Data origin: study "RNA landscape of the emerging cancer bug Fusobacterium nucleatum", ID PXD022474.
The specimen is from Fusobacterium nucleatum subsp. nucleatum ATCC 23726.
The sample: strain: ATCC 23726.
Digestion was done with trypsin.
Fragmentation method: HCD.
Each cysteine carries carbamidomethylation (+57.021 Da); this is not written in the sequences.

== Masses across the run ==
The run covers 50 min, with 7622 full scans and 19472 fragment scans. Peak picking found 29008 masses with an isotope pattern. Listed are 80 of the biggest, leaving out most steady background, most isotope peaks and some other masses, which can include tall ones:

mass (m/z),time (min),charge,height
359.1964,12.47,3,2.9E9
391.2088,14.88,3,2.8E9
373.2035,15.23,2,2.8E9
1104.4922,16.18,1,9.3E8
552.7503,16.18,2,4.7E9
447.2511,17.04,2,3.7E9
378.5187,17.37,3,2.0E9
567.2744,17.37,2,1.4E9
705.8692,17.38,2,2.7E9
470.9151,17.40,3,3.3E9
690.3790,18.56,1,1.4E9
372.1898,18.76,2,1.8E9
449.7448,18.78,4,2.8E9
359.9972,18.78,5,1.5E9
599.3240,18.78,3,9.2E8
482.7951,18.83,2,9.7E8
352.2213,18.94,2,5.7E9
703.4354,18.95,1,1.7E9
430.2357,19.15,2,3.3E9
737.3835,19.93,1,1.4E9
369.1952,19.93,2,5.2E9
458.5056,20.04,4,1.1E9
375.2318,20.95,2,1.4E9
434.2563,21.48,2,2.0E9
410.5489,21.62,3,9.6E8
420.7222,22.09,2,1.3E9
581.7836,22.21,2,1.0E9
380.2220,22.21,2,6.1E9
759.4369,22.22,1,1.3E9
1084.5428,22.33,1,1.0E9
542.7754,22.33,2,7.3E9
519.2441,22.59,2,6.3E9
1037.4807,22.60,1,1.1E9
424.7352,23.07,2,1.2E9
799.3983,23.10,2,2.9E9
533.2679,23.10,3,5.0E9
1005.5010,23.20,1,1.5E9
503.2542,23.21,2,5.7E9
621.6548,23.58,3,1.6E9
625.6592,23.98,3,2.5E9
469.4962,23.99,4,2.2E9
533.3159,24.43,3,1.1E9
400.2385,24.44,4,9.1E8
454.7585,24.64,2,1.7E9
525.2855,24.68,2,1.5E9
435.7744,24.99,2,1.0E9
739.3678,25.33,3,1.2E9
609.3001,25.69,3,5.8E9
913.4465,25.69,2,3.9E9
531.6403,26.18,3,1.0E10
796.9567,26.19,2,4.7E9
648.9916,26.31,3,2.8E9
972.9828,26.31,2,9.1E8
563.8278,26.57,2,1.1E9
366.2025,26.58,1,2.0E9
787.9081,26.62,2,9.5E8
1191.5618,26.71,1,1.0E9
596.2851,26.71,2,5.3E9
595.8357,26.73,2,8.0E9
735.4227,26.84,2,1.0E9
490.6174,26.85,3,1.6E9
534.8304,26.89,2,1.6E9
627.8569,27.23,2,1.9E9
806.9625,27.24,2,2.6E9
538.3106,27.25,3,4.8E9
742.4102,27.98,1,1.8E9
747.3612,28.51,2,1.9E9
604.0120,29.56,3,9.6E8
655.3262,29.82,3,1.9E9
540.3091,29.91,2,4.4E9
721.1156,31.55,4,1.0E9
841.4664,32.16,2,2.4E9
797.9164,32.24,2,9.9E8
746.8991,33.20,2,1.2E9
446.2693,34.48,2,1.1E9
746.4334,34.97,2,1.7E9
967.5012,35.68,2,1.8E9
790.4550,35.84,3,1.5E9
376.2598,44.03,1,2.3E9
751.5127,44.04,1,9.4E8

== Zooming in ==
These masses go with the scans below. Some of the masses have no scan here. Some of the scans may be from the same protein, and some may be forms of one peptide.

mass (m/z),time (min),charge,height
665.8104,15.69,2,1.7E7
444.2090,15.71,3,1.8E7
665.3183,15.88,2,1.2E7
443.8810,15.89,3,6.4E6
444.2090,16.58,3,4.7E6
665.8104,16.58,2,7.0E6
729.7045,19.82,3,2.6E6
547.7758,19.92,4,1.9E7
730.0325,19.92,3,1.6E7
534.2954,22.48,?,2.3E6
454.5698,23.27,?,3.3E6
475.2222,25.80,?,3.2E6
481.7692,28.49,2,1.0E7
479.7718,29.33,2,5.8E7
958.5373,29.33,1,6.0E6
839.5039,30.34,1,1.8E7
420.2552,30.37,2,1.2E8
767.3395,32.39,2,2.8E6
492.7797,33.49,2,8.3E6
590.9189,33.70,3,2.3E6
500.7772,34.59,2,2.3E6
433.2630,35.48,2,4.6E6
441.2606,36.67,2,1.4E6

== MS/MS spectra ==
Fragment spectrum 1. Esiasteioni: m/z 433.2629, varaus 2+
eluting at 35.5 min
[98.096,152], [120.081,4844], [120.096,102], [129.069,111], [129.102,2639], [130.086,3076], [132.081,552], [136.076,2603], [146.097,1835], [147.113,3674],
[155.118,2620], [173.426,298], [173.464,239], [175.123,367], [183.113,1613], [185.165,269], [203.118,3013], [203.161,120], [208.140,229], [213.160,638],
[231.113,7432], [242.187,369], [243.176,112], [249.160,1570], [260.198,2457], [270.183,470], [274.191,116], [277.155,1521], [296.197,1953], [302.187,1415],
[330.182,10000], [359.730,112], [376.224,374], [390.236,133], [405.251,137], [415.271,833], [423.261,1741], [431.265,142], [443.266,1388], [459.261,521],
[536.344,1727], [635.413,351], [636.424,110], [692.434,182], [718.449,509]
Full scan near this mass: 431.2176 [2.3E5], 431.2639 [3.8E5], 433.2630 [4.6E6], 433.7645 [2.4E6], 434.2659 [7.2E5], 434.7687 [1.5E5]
Leading candidate: [+26.0157]-FGVIYLK 85%
Protein: YARHG domain-containing protein (HMPREF0397_1238, D5RDF3)
Fragment assignments: [(330.18, "b3"), (231.11, "b2"), (120.08, "imm(F)"), (147.11, "y1"), (130.09, "y1-NH3"), (203.12, "a2"), (129.10, "y1-H2O"), (136.08, "imm(Y)"), (260.20, "y2"), (146.10, "a1"), (423.26, "y3"), (536.34, "y4"), (249.16, "int IY-CO"), (277.16, "int IY"), (302.19, "a3"), (443.27, "b4"), (415.27, "a4"), (213.16, "int VI"), (270.18, "int GVI"), (376.22, "int VIY"), (242.19, "y2-H2O"), (635.41, "y5"), (185.17, "int VI-CO"), (692.43, "y6"), (405.25, "y3-H2O")]

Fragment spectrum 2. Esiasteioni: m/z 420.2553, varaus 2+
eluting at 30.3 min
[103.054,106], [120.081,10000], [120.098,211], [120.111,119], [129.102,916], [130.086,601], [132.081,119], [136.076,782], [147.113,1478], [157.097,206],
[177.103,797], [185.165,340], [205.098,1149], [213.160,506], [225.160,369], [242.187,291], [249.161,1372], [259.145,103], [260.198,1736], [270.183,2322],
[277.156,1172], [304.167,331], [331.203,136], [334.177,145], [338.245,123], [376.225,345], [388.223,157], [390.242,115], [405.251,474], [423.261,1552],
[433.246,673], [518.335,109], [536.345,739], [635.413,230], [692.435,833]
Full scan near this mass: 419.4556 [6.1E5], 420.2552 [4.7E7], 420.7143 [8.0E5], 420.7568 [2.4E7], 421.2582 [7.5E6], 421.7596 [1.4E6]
Compared with scan 1, the neutral mass is about 26.02 Da lighter. The peaks in common include that scan's y1, y2, y3, y4, y5 and y6. Moved by the same mass: that scan's b2 to 205.10, b3 to 304.17.
Leading candidate: FGVIYLK 99%
Protein: YARHG domain-containing protein (HMPREF0397_1238, D5RDF3)
Fragment assignments: [(120.08, "imm(F)"), (270.18, "int GVI"), (260.20, "y2"), (423.26, "y3"), (147.11, "y1"), (249.16, "int IY-CO"), (277.16, "int IY"), (205.10, "b2"), (129.10, "y1-H2O"), (692.44, "y6"), (177.10, "a2"), (136.08, "imm(Y)"), (536.35, "y4"), (433.25, "int GVIY"), (130.09, "y1-NH3"), (213.16, "int VI"), (405.25, "y3-H2O"), (376.23, "int VIY"), (185.17, "int VI-CO"), (304.17, "b3"), (242.19, "y2-H2O"), (635.41, "y5"), (157.10, "int GV"), (390.24, "int IYL"), (518.34, "y4-H2O")]

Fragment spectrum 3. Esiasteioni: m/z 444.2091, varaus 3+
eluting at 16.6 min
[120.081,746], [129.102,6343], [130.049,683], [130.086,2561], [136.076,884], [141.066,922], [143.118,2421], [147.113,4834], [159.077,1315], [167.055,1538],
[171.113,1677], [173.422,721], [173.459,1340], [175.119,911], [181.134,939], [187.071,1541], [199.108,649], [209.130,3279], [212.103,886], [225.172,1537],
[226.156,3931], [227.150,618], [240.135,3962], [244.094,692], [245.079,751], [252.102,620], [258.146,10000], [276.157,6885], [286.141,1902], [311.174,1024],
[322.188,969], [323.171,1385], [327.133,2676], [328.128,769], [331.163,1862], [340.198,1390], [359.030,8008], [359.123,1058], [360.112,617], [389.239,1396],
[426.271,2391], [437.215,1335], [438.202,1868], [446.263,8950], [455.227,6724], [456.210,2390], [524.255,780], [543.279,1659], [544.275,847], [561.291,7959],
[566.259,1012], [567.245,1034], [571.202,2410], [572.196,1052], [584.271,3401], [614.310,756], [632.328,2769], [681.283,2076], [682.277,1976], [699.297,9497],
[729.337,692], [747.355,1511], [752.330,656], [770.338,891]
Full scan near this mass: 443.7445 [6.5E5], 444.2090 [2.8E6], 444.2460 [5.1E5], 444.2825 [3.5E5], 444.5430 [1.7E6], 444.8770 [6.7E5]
Leading candidate: KPNDEDAN[+0.9840]GIEK 99%
Protein: YARHG domain-containing protein (HMPREF0397_1238, D5RDF3)
Fragment assignments: [(258.15, "y2-H2O"), (699.30, "b6"), (446.26, "y4"), (561.29, "y5"), (276.16, "y2"), (455.23, "b4"), (129.10, "y1-H2O"), (147.11, "y1"), (226.16, "b2"), (584.27, "b5"), (209.13, "b2-NH3"), (632.33, "y6"), (327.13, "int PND"), (130.09, "y1-NH3"), (143.12, "int GI-CO"), (571.20, "int PNDED"), (681.28, "b6-H2O"), (682.28, "b6-NH3"), (286.14, "int N[+0.9840]GI"), (171.11, "int GI"), (543.28, "y5-H2O"), (187.07, "int DA"), (747.36, "y7"), (389.24, "y3"), (340.20, "b3"), (323.17, "b3-NH3"), (437.22, "b4-H2O"), (159.08, "int DA-CO"), (359.12, "int NDE"), (567.25, "b5-NH3"), (566.26, "b5-H2O"), (322.19, "b3-H2O"), (770.34, "b7"), (212.10, "int PN"), (245.08, "int DE"), (244.09, "int AN[+0.9840]G"), (729.34, "y7-H2O"), (752.33, "b7-H2O")]

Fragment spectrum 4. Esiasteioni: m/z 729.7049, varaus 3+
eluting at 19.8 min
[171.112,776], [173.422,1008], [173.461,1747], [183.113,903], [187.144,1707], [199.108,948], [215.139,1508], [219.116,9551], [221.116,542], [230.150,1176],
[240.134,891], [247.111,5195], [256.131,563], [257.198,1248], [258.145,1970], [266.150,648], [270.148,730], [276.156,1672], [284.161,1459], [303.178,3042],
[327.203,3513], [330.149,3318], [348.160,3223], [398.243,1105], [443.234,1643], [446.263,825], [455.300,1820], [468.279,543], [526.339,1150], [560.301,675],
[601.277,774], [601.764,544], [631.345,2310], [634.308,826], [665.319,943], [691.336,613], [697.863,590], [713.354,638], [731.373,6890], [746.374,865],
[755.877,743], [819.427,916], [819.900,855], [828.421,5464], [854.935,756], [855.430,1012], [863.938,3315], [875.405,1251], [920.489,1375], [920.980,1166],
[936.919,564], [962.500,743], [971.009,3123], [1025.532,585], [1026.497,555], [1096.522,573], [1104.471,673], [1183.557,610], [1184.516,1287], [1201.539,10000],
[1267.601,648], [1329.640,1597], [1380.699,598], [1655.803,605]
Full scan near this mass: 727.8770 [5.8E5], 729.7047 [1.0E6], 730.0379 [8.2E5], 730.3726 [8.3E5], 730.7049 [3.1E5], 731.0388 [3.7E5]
Leading candidate: M[+15.9949]VTIAPTKKPNDEDANGIEK 99%
Protein: YARHG domain-containing protein (HMPREF0397_1238, D5RDF3)
Fragment assignments: [(1201.54, "y11"), (219.12, "a2"), (828.42, "y15 2+"), (247.11, "b2"), (327.20, "int PTK"), (330.15, "b3-H2O"), (863.94, "y16 2+"), (348.16, "b3"), (971.01, "y18 2+"), (631.35, "y6"), (258.15, "y2-H2O"), (455.30, "int PTKK"), (187.14, "int TI-CO"), (276.16, "y2"), (443.23, "b4-H2O"), (1329.64, "y12"), (215.14, "int TI"), (284.16, "b3-CH4SO"), (920.49, "y17 2+"), (1184.52, "y11-NH3"), (875.41, "y8"), (257.20, "int KK"), (230.15, "int TK"), (398.24, "int APTK"), (855.43, "y16-NH3 2+"), (199.11, "int PT"), (665.32, "y12 2+"), (183.11, "b2-CH4SO"), (746.37, "y7"), (819.90, "y15-NH3 2+"), (446.26, "y4"), (171.11, "int GI"), (601.28, "y11 2+"), (854.94, "y16-H2O 2+"), (962.50, "y18-NH3 2+"), (270.15, "int APT"), (560.30, "y5"), (1104.47, "y10"), (1655.80, "y15")]

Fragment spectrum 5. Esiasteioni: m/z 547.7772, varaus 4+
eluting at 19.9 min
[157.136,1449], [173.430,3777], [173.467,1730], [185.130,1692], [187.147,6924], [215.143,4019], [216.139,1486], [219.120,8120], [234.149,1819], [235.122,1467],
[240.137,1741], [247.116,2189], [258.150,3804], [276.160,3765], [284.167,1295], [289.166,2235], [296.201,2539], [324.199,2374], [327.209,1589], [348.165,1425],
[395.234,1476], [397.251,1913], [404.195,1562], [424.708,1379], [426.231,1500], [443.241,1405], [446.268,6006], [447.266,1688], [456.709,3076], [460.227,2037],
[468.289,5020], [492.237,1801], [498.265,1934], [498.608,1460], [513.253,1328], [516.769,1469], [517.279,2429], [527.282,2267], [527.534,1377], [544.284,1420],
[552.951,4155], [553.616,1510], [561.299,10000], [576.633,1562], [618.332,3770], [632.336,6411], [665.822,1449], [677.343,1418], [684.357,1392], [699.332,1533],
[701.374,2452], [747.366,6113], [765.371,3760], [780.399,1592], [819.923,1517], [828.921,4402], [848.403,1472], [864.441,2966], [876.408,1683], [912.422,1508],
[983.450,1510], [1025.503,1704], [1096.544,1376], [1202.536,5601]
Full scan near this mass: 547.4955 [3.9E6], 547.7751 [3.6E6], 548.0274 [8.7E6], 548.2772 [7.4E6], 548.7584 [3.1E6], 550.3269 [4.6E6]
Compared with scan 4, this peptide measures about 0.99 Da heavier. The peaks in common include scan 4's b2, b3, y2 and y4. Moved by the same mass: that scan's y5 to 561.30, y6 to 632.34, y7 to 747.37, y8 to 876.41, y11 to 1202.54.
Leading candidate: M[+15.9949]VTIAPTKKPNDEDAN[+0.9840]GIEK 99%
Protein: YARHG domain-containing protein (HMPREF0397_1238, D5RDF3)
Fragment assignments: [(561.30, "y5"), (219.12, "a2"), (632.34, "y6"), (747.37, "y7"), (446.27, "y4"), (1202.54, "y11"), (468.29, "b5-CH4SO"), (828.92, "y15 2+"), (552.95, "y15 3+"), (258.15, "y2-H2O"), (276.16, "y2"), (864.44, "y16 2+"), (247.12, "b2"), (397.25, "b4-CH4SO"), (876.41, "y8"), (780.40, "y14 2+"), (327.21, "int PTK"), (576.63, "y16 3+"), (819.92, "y15-H2O 2+"), (665.82, "y12 2+"), (348.17, "b3"), (443.24, "b4-H2O"), (284.17, "b3-CH4SO")]

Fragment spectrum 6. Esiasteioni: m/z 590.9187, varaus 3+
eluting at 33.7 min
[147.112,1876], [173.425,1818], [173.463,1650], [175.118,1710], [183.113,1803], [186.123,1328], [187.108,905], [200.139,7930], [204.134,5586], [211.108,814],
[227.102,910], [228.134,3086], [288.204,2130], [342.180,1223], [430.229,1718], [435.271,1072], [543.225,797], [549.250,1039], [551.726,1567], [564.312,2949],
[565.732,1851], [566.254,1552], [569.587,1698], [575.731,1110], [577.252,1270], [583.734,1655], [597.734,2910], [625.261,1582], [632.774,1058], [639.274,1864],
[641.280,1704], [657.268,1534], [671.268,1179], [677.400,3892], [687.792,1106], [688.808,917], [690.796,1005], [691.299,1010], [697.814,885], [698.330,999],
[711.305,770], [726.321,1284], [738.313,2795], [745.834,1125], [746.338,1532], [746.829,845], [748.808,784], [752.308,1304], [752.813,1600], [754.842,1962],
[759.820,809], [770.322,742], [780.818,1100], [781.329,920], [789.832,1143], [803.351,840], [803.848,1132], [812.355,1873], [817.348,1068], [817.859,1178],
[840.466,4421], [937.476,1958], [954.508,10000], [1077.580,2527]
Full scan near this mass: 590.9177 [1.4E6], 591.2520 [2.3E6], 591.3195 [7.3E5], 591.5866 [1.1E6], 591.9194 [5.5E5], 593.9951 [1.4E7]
Leading candidate: M[+15.9949]DNILGFGYEFPEGK, carrying a calcium ion in place of two protons (+37.947 Da) at an undetermined site 90%
Protein: YARHG domain-containing protein (HMPREF0397_1238, D5RDF3)
Fragment assignments: [(204.13, "y2"), (754.84, "y13 2+"), (147.11, "y1"), (812.36, "y14 2+"), (430.23, "y4"), (641.28, "y11 2+"), (569.59, "parent-CH4SO 3+"), (746.34, "y13-NH3 2+"), (186.12, "y2-H2O"), (803.85, "y14-NH3 2+"), (745.83, "y13-H2O 2+"), (575.73, "y10-H2O 2+"), (632.77, "y11-NH3 2+"), (688.81, "y12-H2O 2+"), (187.11, "y2-NH3"), (697.81, "y12 2+"), (803.35, "y14-H2O 2+")]

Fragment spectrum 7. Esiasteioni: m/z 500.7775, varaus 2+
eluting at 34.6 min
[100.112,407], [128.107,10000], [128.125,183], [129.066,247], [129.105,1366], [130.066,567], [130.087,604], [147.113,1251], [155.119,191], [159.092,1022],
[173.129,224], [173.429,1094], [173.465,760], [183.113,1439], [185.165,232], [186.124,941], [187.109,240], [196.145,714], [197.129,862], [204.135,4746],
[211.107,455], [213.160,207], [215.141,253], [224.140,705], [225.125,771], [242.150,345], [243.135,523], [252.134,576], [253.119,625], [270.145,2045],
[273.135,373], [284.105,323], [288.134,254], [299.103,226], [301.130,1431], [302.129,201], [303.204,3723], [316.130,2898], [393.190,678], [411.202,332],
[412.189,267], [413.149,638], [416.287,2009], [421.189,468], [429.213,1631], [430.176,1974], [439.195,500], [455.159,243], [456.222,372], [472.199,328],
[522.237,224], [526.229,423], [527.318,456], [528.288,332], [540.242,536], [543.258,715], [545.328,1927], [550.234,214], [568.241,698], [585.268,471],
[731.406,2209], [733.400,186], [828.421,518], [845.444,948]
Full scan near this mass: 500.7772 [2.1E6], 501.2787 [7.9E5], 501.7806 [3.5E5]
Leading candidate: [+42.0106]-INWEIVGK 80%
Protein: YARHG domain-containing protein (HMPREF0397_1238, D5RDF3), if the peptide is right
Fragment assignments: [(128.11, "a1"), (204.14, "y2"), (303.20, "y3"), (316.13, "int WE"), (731.41, "y6"), (270.15, "b2"), (416.29, "y4"), (545.33, "y5"), (429.21, "int WEI"), (301.13, "int NW"), (147.11, "y1"), (159.09, "imm(W)"), (845.44, "y7"), (186.12, "y2-H2O"), (225.13, "int EI-H2O"), (543.26, "int NWEI"), (568.24, "b4-NH3"), (253.12, "b2-NH3"), (130.09, "y1-NH3"), (252.13, "b2-H2O"), (243.14, "int EI"), (828.42, "y7-NH3"), (439.20, "b3-NH3"), (585.27, "b4"), (527.32, "y5-H2O"), (273.14, "int NW-CO"), (456.22, "b3"), (242.15, "a2"), (411.20, "int WEI-H2O"), (288.13, "int WE-CO"), (215.14, "int EI-CO"), (187.11, "y2-NH3"), (185.17, "int IV-CO"), (213.16, "int IV")]

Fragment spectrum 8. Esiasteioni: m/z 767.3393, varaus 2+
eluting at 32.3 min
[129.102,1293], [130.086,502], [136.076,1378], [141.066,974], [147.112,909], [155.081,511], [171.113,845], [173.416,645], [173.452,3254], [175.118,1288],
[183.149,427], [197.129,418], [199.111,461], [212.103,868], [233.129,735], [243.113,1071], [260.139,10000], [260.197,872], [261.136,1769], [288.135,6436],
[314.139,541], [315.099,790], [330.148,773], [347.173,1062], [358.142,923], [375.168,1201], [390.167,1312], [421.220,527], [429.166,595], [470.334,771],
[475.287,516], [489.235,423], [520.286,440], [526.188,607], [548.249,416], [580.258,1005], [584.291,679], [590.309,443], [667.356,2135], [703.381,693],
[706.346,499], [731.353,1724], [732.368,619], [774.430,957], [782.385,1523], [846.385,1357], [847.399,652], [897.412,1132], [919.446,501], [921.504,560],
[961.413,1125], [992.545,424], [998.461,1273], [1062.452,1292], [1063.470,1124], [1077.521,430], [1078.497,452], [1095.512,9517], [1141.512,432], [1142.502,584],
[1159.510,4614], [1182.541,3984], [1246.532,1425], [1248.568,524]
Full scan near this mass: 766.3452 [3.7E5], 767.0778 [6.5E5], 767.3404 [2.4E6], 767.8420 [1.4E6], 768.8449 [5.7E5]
Leading candidate: [+26.0157]-NFSPTDDFYM[+15.9949]VR 85%
Protein: YARHG domain-containing protein (HMPREF0397_1238, D5RDF3)
Fragment assignments: [(260.14, "a2"), (1095.51, "y9-CH4SO"), (288.14, "b2"), (1159.51, "y9"), (1182.54, "y10-CH4SO"), (667.36, "y5-CH4SO"), (731.35, "y5"), (782.39, "y6-CH4SO"), (1246.53, "y10"), (136.08, "imm(Y)"), (846.39, "y6"), (1062.45, "y8"), (175.12, "y1"), (998.46, "y8-CH4SO"), (375.17, "b3"), (897.41, "y7-CH4SO"), (961.41, "y7"), (347.17, "a3"), (580.26, "y9 2+"), (141.07, "b1"), (358.14, "b3-NH3"), (584.29, "y4"), (1142.50, "y9-NH3"), (421.22, "y3"), (520.29, "y4-CH4SO"), (1141.51, "y9-H2O")]

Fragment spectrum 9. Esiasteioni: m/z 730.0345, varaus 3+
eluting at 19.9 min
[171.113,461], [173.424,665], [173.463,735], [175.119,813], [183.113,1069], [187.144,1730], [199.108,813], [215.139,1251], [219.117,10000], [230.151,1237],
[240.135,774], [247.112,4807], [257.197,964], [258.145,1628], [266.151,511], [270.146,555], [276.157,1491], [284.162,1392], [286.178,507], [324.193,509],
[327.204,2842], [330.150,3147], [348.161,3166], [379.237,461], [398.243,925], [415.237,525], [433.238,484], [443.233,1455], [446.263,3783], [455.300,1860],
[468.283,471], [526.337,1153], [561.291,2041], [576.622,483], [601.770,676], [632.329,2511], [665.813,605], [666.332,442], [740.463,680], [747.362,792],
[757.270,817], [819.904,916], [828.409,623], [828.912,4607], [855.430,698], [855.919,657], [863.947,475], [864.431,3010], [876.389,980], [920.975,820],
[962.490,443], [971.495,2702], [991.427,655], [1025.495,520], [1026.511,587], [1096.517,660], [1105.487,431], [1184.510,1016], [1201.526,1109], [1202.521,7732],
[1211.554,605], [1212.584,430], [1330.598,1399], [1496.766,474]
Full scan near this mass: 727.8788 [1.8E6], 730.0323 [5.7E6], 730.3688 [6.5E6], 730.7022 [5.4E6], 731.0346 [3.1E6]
Same neutral mass as scan 5, at another charge and at about the same time. The peaks in common include that scan's y5, y6, y7, y8, y11, y12 2+, y15 2+ and y16 2+.
Leading candidate: M[+15.9949]VTIAPTKKPNDEDAN[+0.9840]GIEK 99%
Protein: YARHG domain-containing protein (HMPREF0397_1238, D5RDF3)
Fragment assignments: [(219.12, "a2"), (1202.52, "y11"), (247.11, "b2"), (828.91, "y15 2+"), (446.26, "y4"), (348.16, "b3"), (330.15, "b3-H2O"), (864.43, "y16 2+"), (327.20, "int PTK"), (971.50, "y18 2+"), (632.33, "y6"), (561.29, "y5"), (455.30, "int PTKK"), (187.14, "int TI-CO"), (258.15, "y2-H2O"), (276.16, "y2"), (443.23, "b4-H2O"), (284.16, "b3-CH4SO"), (215.14, "int TI"), (230.15, "int TK"), (183.11, "b2-CH4SO"), (1184.51, "y11-H2O"), (876.39, "y8"), (257.20, "int KK"), (398.24, "int APTK"), (819.90, "y15-H2O 2+"), (920.98, "y17 2+"), (199.11, "int PT"), (747.36, "y7"), (855.43, "y16-H2O 2+"), (601.77, "y11 2+"), (855.92, "y16-NH3 2+"), (991.43, "y9"), (665.81, "y12 2+"), (270.15, "int APT"), (286.18, "int TIA"), (468.28, "b5-CH4SO"), (171.11, "int GI"), (962.49, "y18-H2O 2+")]

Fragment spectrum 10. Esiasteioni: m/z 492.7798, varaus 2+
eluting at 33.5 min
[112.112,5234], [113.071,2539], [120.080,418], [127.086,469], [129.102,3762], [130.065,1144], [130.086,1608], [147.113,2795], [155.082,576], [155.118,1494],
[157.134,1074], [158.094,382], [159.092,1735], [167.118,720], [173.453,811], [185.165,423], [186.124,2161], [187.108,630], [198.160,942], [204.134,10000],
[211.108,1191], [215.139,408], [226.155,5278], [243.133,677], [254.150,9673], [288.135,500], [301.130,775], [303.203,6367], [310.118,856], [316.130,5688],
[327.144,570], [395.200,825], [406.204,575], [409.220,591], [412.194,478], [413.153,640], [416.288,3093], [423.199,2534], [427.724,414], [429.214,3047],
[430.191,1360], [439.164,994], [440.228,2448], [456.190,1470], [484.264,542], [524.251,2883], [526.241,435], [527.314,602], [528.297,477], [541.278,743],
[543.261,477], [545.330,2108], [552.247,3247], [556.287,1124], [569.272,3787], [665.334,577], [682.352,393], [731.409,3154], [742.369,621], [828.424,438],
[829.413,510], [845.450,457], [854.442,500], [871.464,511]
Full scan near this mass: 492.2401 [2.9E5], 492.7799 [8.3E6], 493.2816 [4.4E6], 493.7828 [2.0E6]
Leading candidate: [+26.0157]-INWEIVGK 90%
Protein: YARHG domain-containing protein (HMPREF0397_1238, D5RDF3)
Fragment assignments: [(204.13, "y2"), (254.15, "b2"), (303.20, "y3"), (316.13, "int WE"), (226.16, "a2"), (112.11, "a1"), (569.27, "b4"), (129.10, "y1-H2O"), (552.25, "b4-NH3"), (731.41, "y6"), (416.29, "y4"), (429.21, "int WEI"), (147.11, "y1"), (423.20, "b3-NH3"), (440.23, "b3"), (186.12, "y2-H2O"), (545.33, "y5"), (159.09, "imm(W)"), (130.09, "y1-NH3"), (301.13, "int NW"), (541.28, "a4"), (243.13, "int EI"), (187.11, "y2-NH3"), (527.31, "y5-H2O"), (665.33, "b5-NH3"), (484.26, "parent-NH3 2+"), (288.14, "int WE-CO"), (528.30, "y5-NH3"), (845.45, "y7"), (828.42, "y7-NH3"), (215.14, "int EI-CO"), (682.35, "b5")]

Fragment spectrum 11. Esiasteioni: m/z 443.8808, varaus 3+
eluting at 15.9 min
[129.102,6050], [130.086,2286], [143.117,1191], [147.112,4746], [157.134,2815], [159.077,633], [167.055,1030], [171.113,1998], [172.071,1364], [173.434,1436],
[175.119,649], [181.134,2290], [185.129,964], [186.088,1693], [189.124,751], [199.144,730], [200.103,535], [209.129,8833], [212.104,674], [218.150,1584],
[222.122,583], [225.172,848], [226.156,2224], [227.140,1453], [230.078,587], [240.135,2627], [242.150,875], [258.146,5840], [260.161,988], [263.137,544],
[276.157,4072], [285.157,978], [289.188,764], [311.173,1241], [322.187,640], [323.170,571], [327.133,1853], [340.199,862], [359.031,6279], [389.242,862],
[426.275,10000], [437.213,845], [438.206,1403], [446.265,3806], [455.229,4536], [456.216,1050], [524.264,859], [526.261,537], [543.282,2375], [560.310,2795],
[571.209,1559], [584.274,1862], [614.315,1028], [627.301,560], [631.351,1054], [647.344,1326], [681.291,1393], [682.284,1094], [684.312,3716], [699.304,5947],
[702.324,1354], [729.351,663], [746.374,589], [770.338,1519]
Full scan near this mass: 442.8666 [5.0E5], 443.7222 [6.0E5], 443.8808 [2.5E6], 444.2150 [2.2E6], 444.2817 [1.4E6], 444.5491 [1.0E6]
Relative to scan 3, the neutral mass is about 0.98 Da lighter. The peaks in common include that scan's b4, b5, b6, b7, y1, y2, y3 and y4. Shifted by that mass: scan 3's y5 to 560.31, y6 to 631.35, y7 to 746.37.
Leading candidate: KPNDEDANGIEK 99%
Protein: YARHG domain-containing protein (HMPREF0397_1238, D5RDF3)
Fragment assignments: [(209.13, "b2-NH3"), (129.10, "y1-H2O"), (699.30, "b6"), (258.15, "y2-H2O"), (147.11, "y1"), (455.23, "b4"), (276.16, "y2"), (446.27, "y4"), (560.31, "y5"), (543.28, "y5-NH3"), (130.09, "y1-NH3"), (226.16, "b2"), (171.11, "int GI"), (584.27, "b5"), (327.13, "int PND"), (186.09, "int AN"), (770.34, "b7"), (438.21, "y8 2+"), (681.29, "b6-H2O"), (172.07, "int NG"), (143.12, "int GI-CO"), (682.28, "b6-NH3"), (631.35, "y6"), (614.32, "y6-NH3"), (285.16, "int NGI"), (340.20, "b3"), (389.24, "y3"), (437.21, "b4-H2O"), (212.10, "int PN"), (729.35, "y7-NH3"), (322.19, "b3-H2O"), (746.37, "y7"), (230.08, "int ND"), (323.17, "b3-NH3")]

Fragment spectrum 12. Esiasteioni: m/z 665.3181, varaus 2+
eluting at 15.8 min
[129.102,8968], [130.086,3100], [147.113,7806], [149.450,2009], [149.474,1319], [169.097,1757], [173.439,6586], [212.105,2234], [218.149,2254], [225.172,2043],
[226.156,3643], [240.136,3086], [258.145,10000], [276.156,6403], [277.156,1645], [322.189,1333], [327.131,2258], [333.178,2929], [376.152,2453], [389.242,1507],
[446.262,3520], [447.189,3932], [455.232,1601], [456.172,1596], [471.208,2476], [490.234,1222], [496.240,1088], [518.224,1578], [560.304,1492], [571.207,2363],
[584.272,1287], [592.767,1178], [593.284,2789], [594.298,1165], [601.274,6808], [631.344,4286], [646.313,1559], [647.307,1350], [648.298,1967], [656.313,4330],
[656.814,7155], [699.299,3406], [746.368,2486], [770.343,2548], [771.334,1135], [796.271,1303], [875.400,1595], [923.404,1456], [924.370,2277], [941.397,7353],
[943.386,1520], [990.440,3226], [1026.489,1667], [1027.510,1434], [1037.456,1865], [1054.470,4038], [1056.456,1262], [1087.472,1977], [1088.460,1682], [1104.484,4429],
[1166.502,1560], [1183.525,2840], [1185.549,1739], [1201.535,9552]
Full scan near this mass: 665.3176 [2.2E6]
The same neutral mass as scan 11, in a different charge state and at about the same time. The peaks in common include scan 11's b7, y1, y2, y3, y4, y5, y6 and y7.
Leading candidate: KPNDEDANGIEK 99%
Protein: YARHG domain-containing protein (HMPREF0397_1238, D5RDF3)
Fragment assignments: [(258.15, "y2-H2O"), (1201.54, "y11"), (129.10, "y1-H2O"), (147.11, "y1"), (941.40, "b9"), (656.81, "parent-NH3 2+"), (601.27, "y11 2+"), (276.16, "y2"), (1104.48, "y10"), (656.31, "parent-H2O 2+"), (631.34, "y6"), (1054.47, "b10"), (226.16, "b2"), (446.26, "y4"), (699.30, "b6"), (990.44, "y9"), (130.09, "y1-NH3"), (1183.53, "b11"), (770.34, "b7"), (746.37, "y7"), (471.21, "b9 2+"), (924.37, "b9-NH3"), (327.13, "int PND"), (212.11, "int PN"), (1087.47, "y10-NH3"), (1037.46, "b10-NH3"), (1026.49, "a10"), (455.23, "b4"), (456.17, "int PNDE"), (875.40, "y8"), (1166.50, "b11-NH3"), (389.24, "y3"), (560.30, "y5"), (923.40, "b9-H2O"), (322.19, "b3-H2O"), (584.27, "b5"), (592.77, "y11-NH3 2+")]

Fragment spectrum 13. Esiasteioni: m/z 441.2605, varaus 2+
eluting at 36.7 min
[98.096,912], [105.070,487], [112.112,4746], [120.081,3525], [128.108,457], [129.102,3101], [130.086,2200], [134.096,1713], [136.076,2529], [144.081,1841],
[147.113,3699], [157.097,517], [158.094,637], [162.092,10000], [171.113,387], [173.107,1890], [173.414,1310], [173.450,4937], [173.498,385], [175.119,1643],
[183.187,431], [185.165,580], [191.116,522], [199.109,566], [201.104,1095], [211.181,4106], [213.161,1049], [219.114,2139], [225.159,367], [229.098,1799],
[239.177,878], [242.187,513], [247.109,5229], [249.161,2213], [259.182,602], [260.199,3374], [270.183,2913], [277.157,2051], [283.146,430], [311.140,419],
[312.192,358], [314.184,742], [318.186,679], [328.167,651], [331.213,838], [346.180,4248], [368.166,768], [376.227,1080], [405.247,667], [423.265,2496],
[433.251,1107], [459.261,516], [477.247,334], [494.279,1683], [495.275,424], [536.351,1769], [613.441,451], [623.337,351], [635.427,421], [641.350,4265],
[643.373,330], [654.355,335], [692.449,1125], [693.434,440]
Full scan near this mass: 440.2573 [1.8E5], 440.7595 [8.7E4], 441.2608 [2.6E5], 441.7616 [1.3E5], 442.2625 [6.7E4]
Relative to scan 2, the neutral mass is about 42.01 Da heavier. Shared peaks include scan 2's y1, y2, y3, y4, y5 and y6. Shifted by that mass: scan 2's b2 to 247.11, b3 to 346.18.
Leading candidate: [+42.0106]-FGVIYLK 90%
Protein: YARHG domain-containing protein (HMPREF0397_1238, D5RDF3)
Fragment assignments: [(162.09, "a1"), (247.11, "b2"), (346.18, "b3"), (147.11, "y1"), (120.08, "imm(F)"), (260.20, "y2"), (129.10, "y1-H2O"), (270.18, "int GVI"), (136.08, "imm(Y)"), (423.27, "y3"), (249.16, "int IY-CO"), (130.09, "y1-NH3"), (219.11, "a2"), (277.16, "int IY"), (229.10, "b2-H2O"), (536.35, "y4"), (692.45, "y6"), (376.23, "int VIY"), (213.16, "int VI"), (318.19, "a3"), (328.17, "b3-H2O"), (185.17, "int VI-CO"), (157.10, "int GV"), (459.26, "b4"), (242.19, "y2-H2O"), (635.43, "y5")]

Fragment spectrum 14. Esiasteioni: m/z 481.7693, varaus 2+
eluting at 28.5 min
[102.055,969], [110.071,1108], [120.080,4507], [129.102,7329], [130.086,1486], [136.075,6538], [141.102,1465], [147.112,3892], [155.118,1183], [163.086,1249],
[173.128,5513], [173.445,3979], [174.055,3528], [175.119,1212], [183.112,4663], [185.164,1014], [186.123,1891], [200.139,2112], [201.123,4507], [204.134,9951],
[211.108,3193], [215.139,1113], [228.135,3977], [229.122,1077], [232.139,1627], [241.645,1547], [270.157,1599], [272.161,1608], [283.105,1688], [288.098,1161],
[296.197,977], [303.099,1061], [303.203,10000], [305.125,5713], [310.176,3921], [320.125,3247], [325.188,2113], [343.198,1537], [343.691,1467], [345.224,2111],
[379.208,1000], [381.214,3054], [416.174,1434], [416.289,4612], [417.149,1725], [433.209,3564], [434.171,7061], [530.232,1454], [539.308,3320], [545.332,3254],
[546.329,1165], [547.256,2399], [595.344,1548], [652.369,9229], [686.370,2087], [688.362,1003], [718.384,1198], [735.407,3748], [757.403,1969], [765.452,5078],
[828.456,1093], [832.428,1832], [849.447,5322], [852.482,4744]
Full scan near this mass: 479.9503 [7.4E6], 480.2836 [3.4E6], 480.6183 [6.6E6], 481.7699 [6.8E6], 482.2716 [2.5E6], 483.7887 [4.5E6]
Against scan 10, the neutral mass is about 22.02 Da lighter. Recurring here: that scan's y1, y2, y3, y4 and y5. Shifted by that mass: that scan's b4 to 547.26.
Leading candidate: INW[+3.9949]EIVGK 90%
Protein: YARHG domain-containing protein (HMPREF0397_1238, D5RDF3)
Fragment assignments: [(303.20, "y3"), (204.13, "y2"), (129.10, "y1-H2O"), (434.17, "int NW[+3.9949]E"), (849.45, "y7"), (416.29, "y4"), (228.14, "b2"), (147.11, "y1"), (735.41, "y6"), (433.21, "int W[+3.9949]EI"), (545.33, "y5"), (211.11, "b2-NH3"), (547.26, "b4"), (200.14, "a2"), (186.12, "y2-H2O"), (832.43, "y7-NH3"), (130.09, "y1-NH3"), (530.23, "b4-NH3"), (718.38, "y6-NH3"), (102.06, "imm(E)")]

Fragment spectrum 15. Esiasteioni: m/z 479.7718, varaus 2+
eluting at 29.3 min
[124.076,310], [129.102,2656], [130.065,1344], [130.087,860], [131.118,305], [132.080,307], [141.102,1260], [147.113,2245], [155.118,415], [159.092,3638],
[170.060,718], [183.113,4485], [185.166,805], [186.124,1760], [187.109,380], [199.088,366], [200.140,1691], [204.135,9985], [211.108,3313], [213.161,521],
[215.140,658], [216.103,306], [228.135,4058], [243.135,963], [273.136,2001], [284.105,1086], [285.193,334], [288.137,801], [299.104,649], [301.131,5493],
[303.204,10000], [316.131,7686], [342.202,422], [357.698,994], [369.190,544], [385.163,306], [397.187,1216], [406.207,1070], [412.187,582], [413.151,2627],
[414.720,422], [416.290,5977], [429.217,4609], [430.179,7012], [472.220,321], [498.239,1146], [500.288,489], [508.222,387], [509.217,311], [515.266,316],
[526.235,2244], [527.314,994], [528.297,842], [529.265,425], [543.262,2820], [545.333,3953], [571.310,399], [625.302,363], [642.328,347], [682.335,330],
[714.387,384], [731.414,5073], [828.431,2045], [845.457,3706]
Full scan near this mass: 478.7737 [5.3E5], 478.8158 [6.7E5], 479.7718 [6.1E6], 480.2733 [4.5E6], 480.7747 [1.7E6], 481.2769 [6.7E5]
Compared with scan 14, this peptide measures about 4.00 Da lighter. Shared peaks include scan 14's b2, y1, y2, y3, y4 and y5. Moved by the same mass: that scan's b4 to 543.26, y6 to 731.41, y7 to 845.46.
Leading candidate: INWEIVGK 99%
Protein: YARHG domain-containing protein (HMPREF0397_1238, D5RDF3)
Fragment assignments: [(303.20, "y3"), (204.14, "y2"), (316.13, "int WE"), (416.29, "y4"), (301.13, "int NW"), (731.41, "y6"), (429.22, "int WEI"), (228.14, "b2"), (545.33, "y5"), (845.46, "y7"), (159.09, "imm(W)"), (211.11, "b2-NH3"), (543.26, "b4"), (129.10, "y1-H2O"), (147.11, "y1"), (526.24, "b4-NH3"), (828.43, "y7-NH3"), (273.14, "int NW-CO"), (186.12, "y2-H2O"), (200.14, "a2"), (397.19, "b3-NH3"), (357.70, "y6-NH3 2+"), (243.14, "int EI"), (130.09, "y1-NH3"), (185.17, "int IV-CO"), (288.14, "int WE-CO"), (215.14, "int EI-CO"), (213.16, "int IV"), (342.20, "int EIV"), (414.72, "y7-NH3 2+"), (714.39, "y6-NH3"), (187.11, "y2-NH3"), (285.19, "y3-H2O"), (515.27, "a4")]

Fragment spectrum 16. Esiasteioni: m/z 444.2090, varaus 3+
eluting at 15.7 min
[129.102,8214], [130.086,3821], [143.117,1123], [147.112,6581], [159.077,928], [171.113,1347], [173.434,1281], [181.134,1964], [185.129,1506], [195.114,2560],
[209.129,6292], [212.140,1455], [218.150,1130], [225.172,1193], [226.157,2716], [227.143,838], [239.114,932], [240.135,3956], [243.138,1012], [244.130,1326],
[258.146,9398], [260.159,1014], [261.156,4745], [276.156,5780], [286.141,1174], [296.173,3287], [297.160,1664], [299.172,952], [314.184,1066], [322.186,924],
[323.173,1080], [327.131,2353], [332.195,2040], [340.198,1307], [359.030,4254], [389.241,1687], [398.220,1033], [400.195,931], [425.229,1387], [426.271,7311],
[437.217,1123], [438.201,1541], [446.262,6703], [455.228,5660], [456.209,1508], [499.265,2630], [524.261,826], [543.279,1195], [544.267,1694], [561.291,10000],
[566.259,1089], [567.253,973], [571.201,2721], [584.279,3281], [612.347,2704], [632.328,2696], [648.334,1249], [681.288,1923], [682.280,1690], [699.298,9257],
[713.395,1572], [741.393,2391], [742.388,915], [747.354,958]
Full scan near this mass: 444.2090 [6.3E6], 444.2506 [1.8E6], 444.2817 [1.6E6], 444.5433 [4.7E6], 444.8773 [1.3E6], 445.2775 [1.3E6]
The same precursor as scan 3. Recurring here: scan 3's b6, y1, y2, y3, y4, y5, y6 and y7.
Leading candidate: KPNDEDAN[+0.9840]GIEK 99%
Protein: YARHG domain-containing protein (HMPREF0397_1238, D5RDF3)
Fragment assignments: [(561.29, "y5"), (258.15, "y2-H2O"), (699.30, "b6"), (129.10, "y1-H2O"), (446.26, "y4"), (147.11, "y1"), (209.13, "b2-NH3"), (276.16, "y2"), (455.23, "b4"), (130.09, "y1-NH3"), (571.20, "int PNDED"), (226.16, "b2"), (632.33, "y6"), (327.13, "int PND"), (681.29, "b6-H2O"), (544.27, "y5-NH3"), (389.24, "y3"), (171.11, "int GI"), (340.20, "b3"), (543.28, "y5-H2O"), (286.14, "int N[+0.9840]GI"), (143.12, "int GI-CO"), (437.22, "b4-H2O"), (566.26, "b5-H2O"), (323.17, "b3-NH3"), (747.35, "y7"), (322.19, "b3-H2O")]

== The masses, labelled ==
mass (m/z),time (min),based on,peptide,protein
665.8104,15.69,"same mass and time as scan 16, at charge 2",KPNDEDAN[+0.9840]GIEK,YARHG domain-containing protein (D5RDF3)
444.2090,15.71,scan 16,KPNDEDAN[+0.9840]GIEK,YARHG domain-containing protein (D5RDF3)
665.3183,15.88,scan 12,KPNDEDANGIEK,YARHG domain-containing protein (D5RDF3)
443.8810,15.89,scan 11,KPNDEDANGIEK,YARHG domain-containing protein (D5RDF3)
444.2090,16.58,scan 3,KPNDEDAN[+0.9840]GIEK,YARHG domain-containing protein (D5RDF3)
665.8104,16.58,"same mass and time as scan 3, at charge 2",KPNDEDAN[+0.9840]GIEK,YARHG domain-containing protein (D5RDF3)
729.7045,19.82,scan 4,M[+15.9949]VTIAPTKKPNDEDANGIEK,YARHG domain-containing protein (D5RDF3)
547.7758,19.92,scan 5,M[+15.9949]VTIAPTKKPNDEDAN[+0.9840]GIEK,YARHG domain-containing protein (D5RDF3)
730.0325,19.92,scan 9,M[+15.9949]VTIAPTKKPNDEDAN[+0.9840]GIEK,YARHG domain-containing protein (D5RDF3)
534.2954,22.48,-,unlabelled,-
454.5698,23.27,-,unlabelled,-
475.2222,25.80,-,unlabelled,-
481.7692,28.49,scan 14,INW[+3.9949]EIVGK,YARHG domain-containing protein (D5RDF3)
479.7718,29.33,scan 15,INWEIVGK,YARHG domain-containing protein (D5RDF3)
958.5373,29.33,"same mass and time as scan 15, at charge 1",INWEIVGK,YARHG domain-containing protein (D5RDF3)
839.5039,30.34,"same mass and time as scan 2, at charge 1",FGVIYLK,YARHG domain-containing protein (D5RDF3)
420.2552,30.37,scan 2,FGVIYLK,YARHG domain-containing protein (D5RDF3)
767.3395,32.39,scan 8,[+26.0157]-NFSPTDDFYM[+15.9949]VR,YARHG domain-containing protein (D5RDF3)
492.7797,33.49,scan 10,[+26.0157]-INWEIVGK,YARHG domain-containing protein (D5RDF3)
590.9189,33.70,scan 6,M[+15.9949]DNILGFGYEFPEGK with a calcium ion in place of two protons (+37.947 Da); the site is not settled,YARHG domain-containing protein (D5RDF3)
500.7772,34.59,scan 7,[+42.0106]-INWEIVGK (uncertain),"YARHG domain-containing protein (D5RDF3), if the peptide is right"
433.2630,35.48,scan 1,[+26.0157]-FGVIYLK,YARHG domain-containing protein (D5RDF3)
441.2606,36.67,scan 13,[+42.0106]-FGVIYLK,YARHG domain-containing protein (D5RDF3)

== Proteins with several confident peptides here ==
- Scans 1, 2, 3, 4, 5, 6, 8, 9, 10, 11, 12, 13, 14, 15 and 16: 6 peptides of YARHG domain-containing protein (HMPREF0397_1238, D5RDF3). These scans cover residues 224-231, 234-260 and 272-298 of its 395 residues. Scan 7 may belong here too.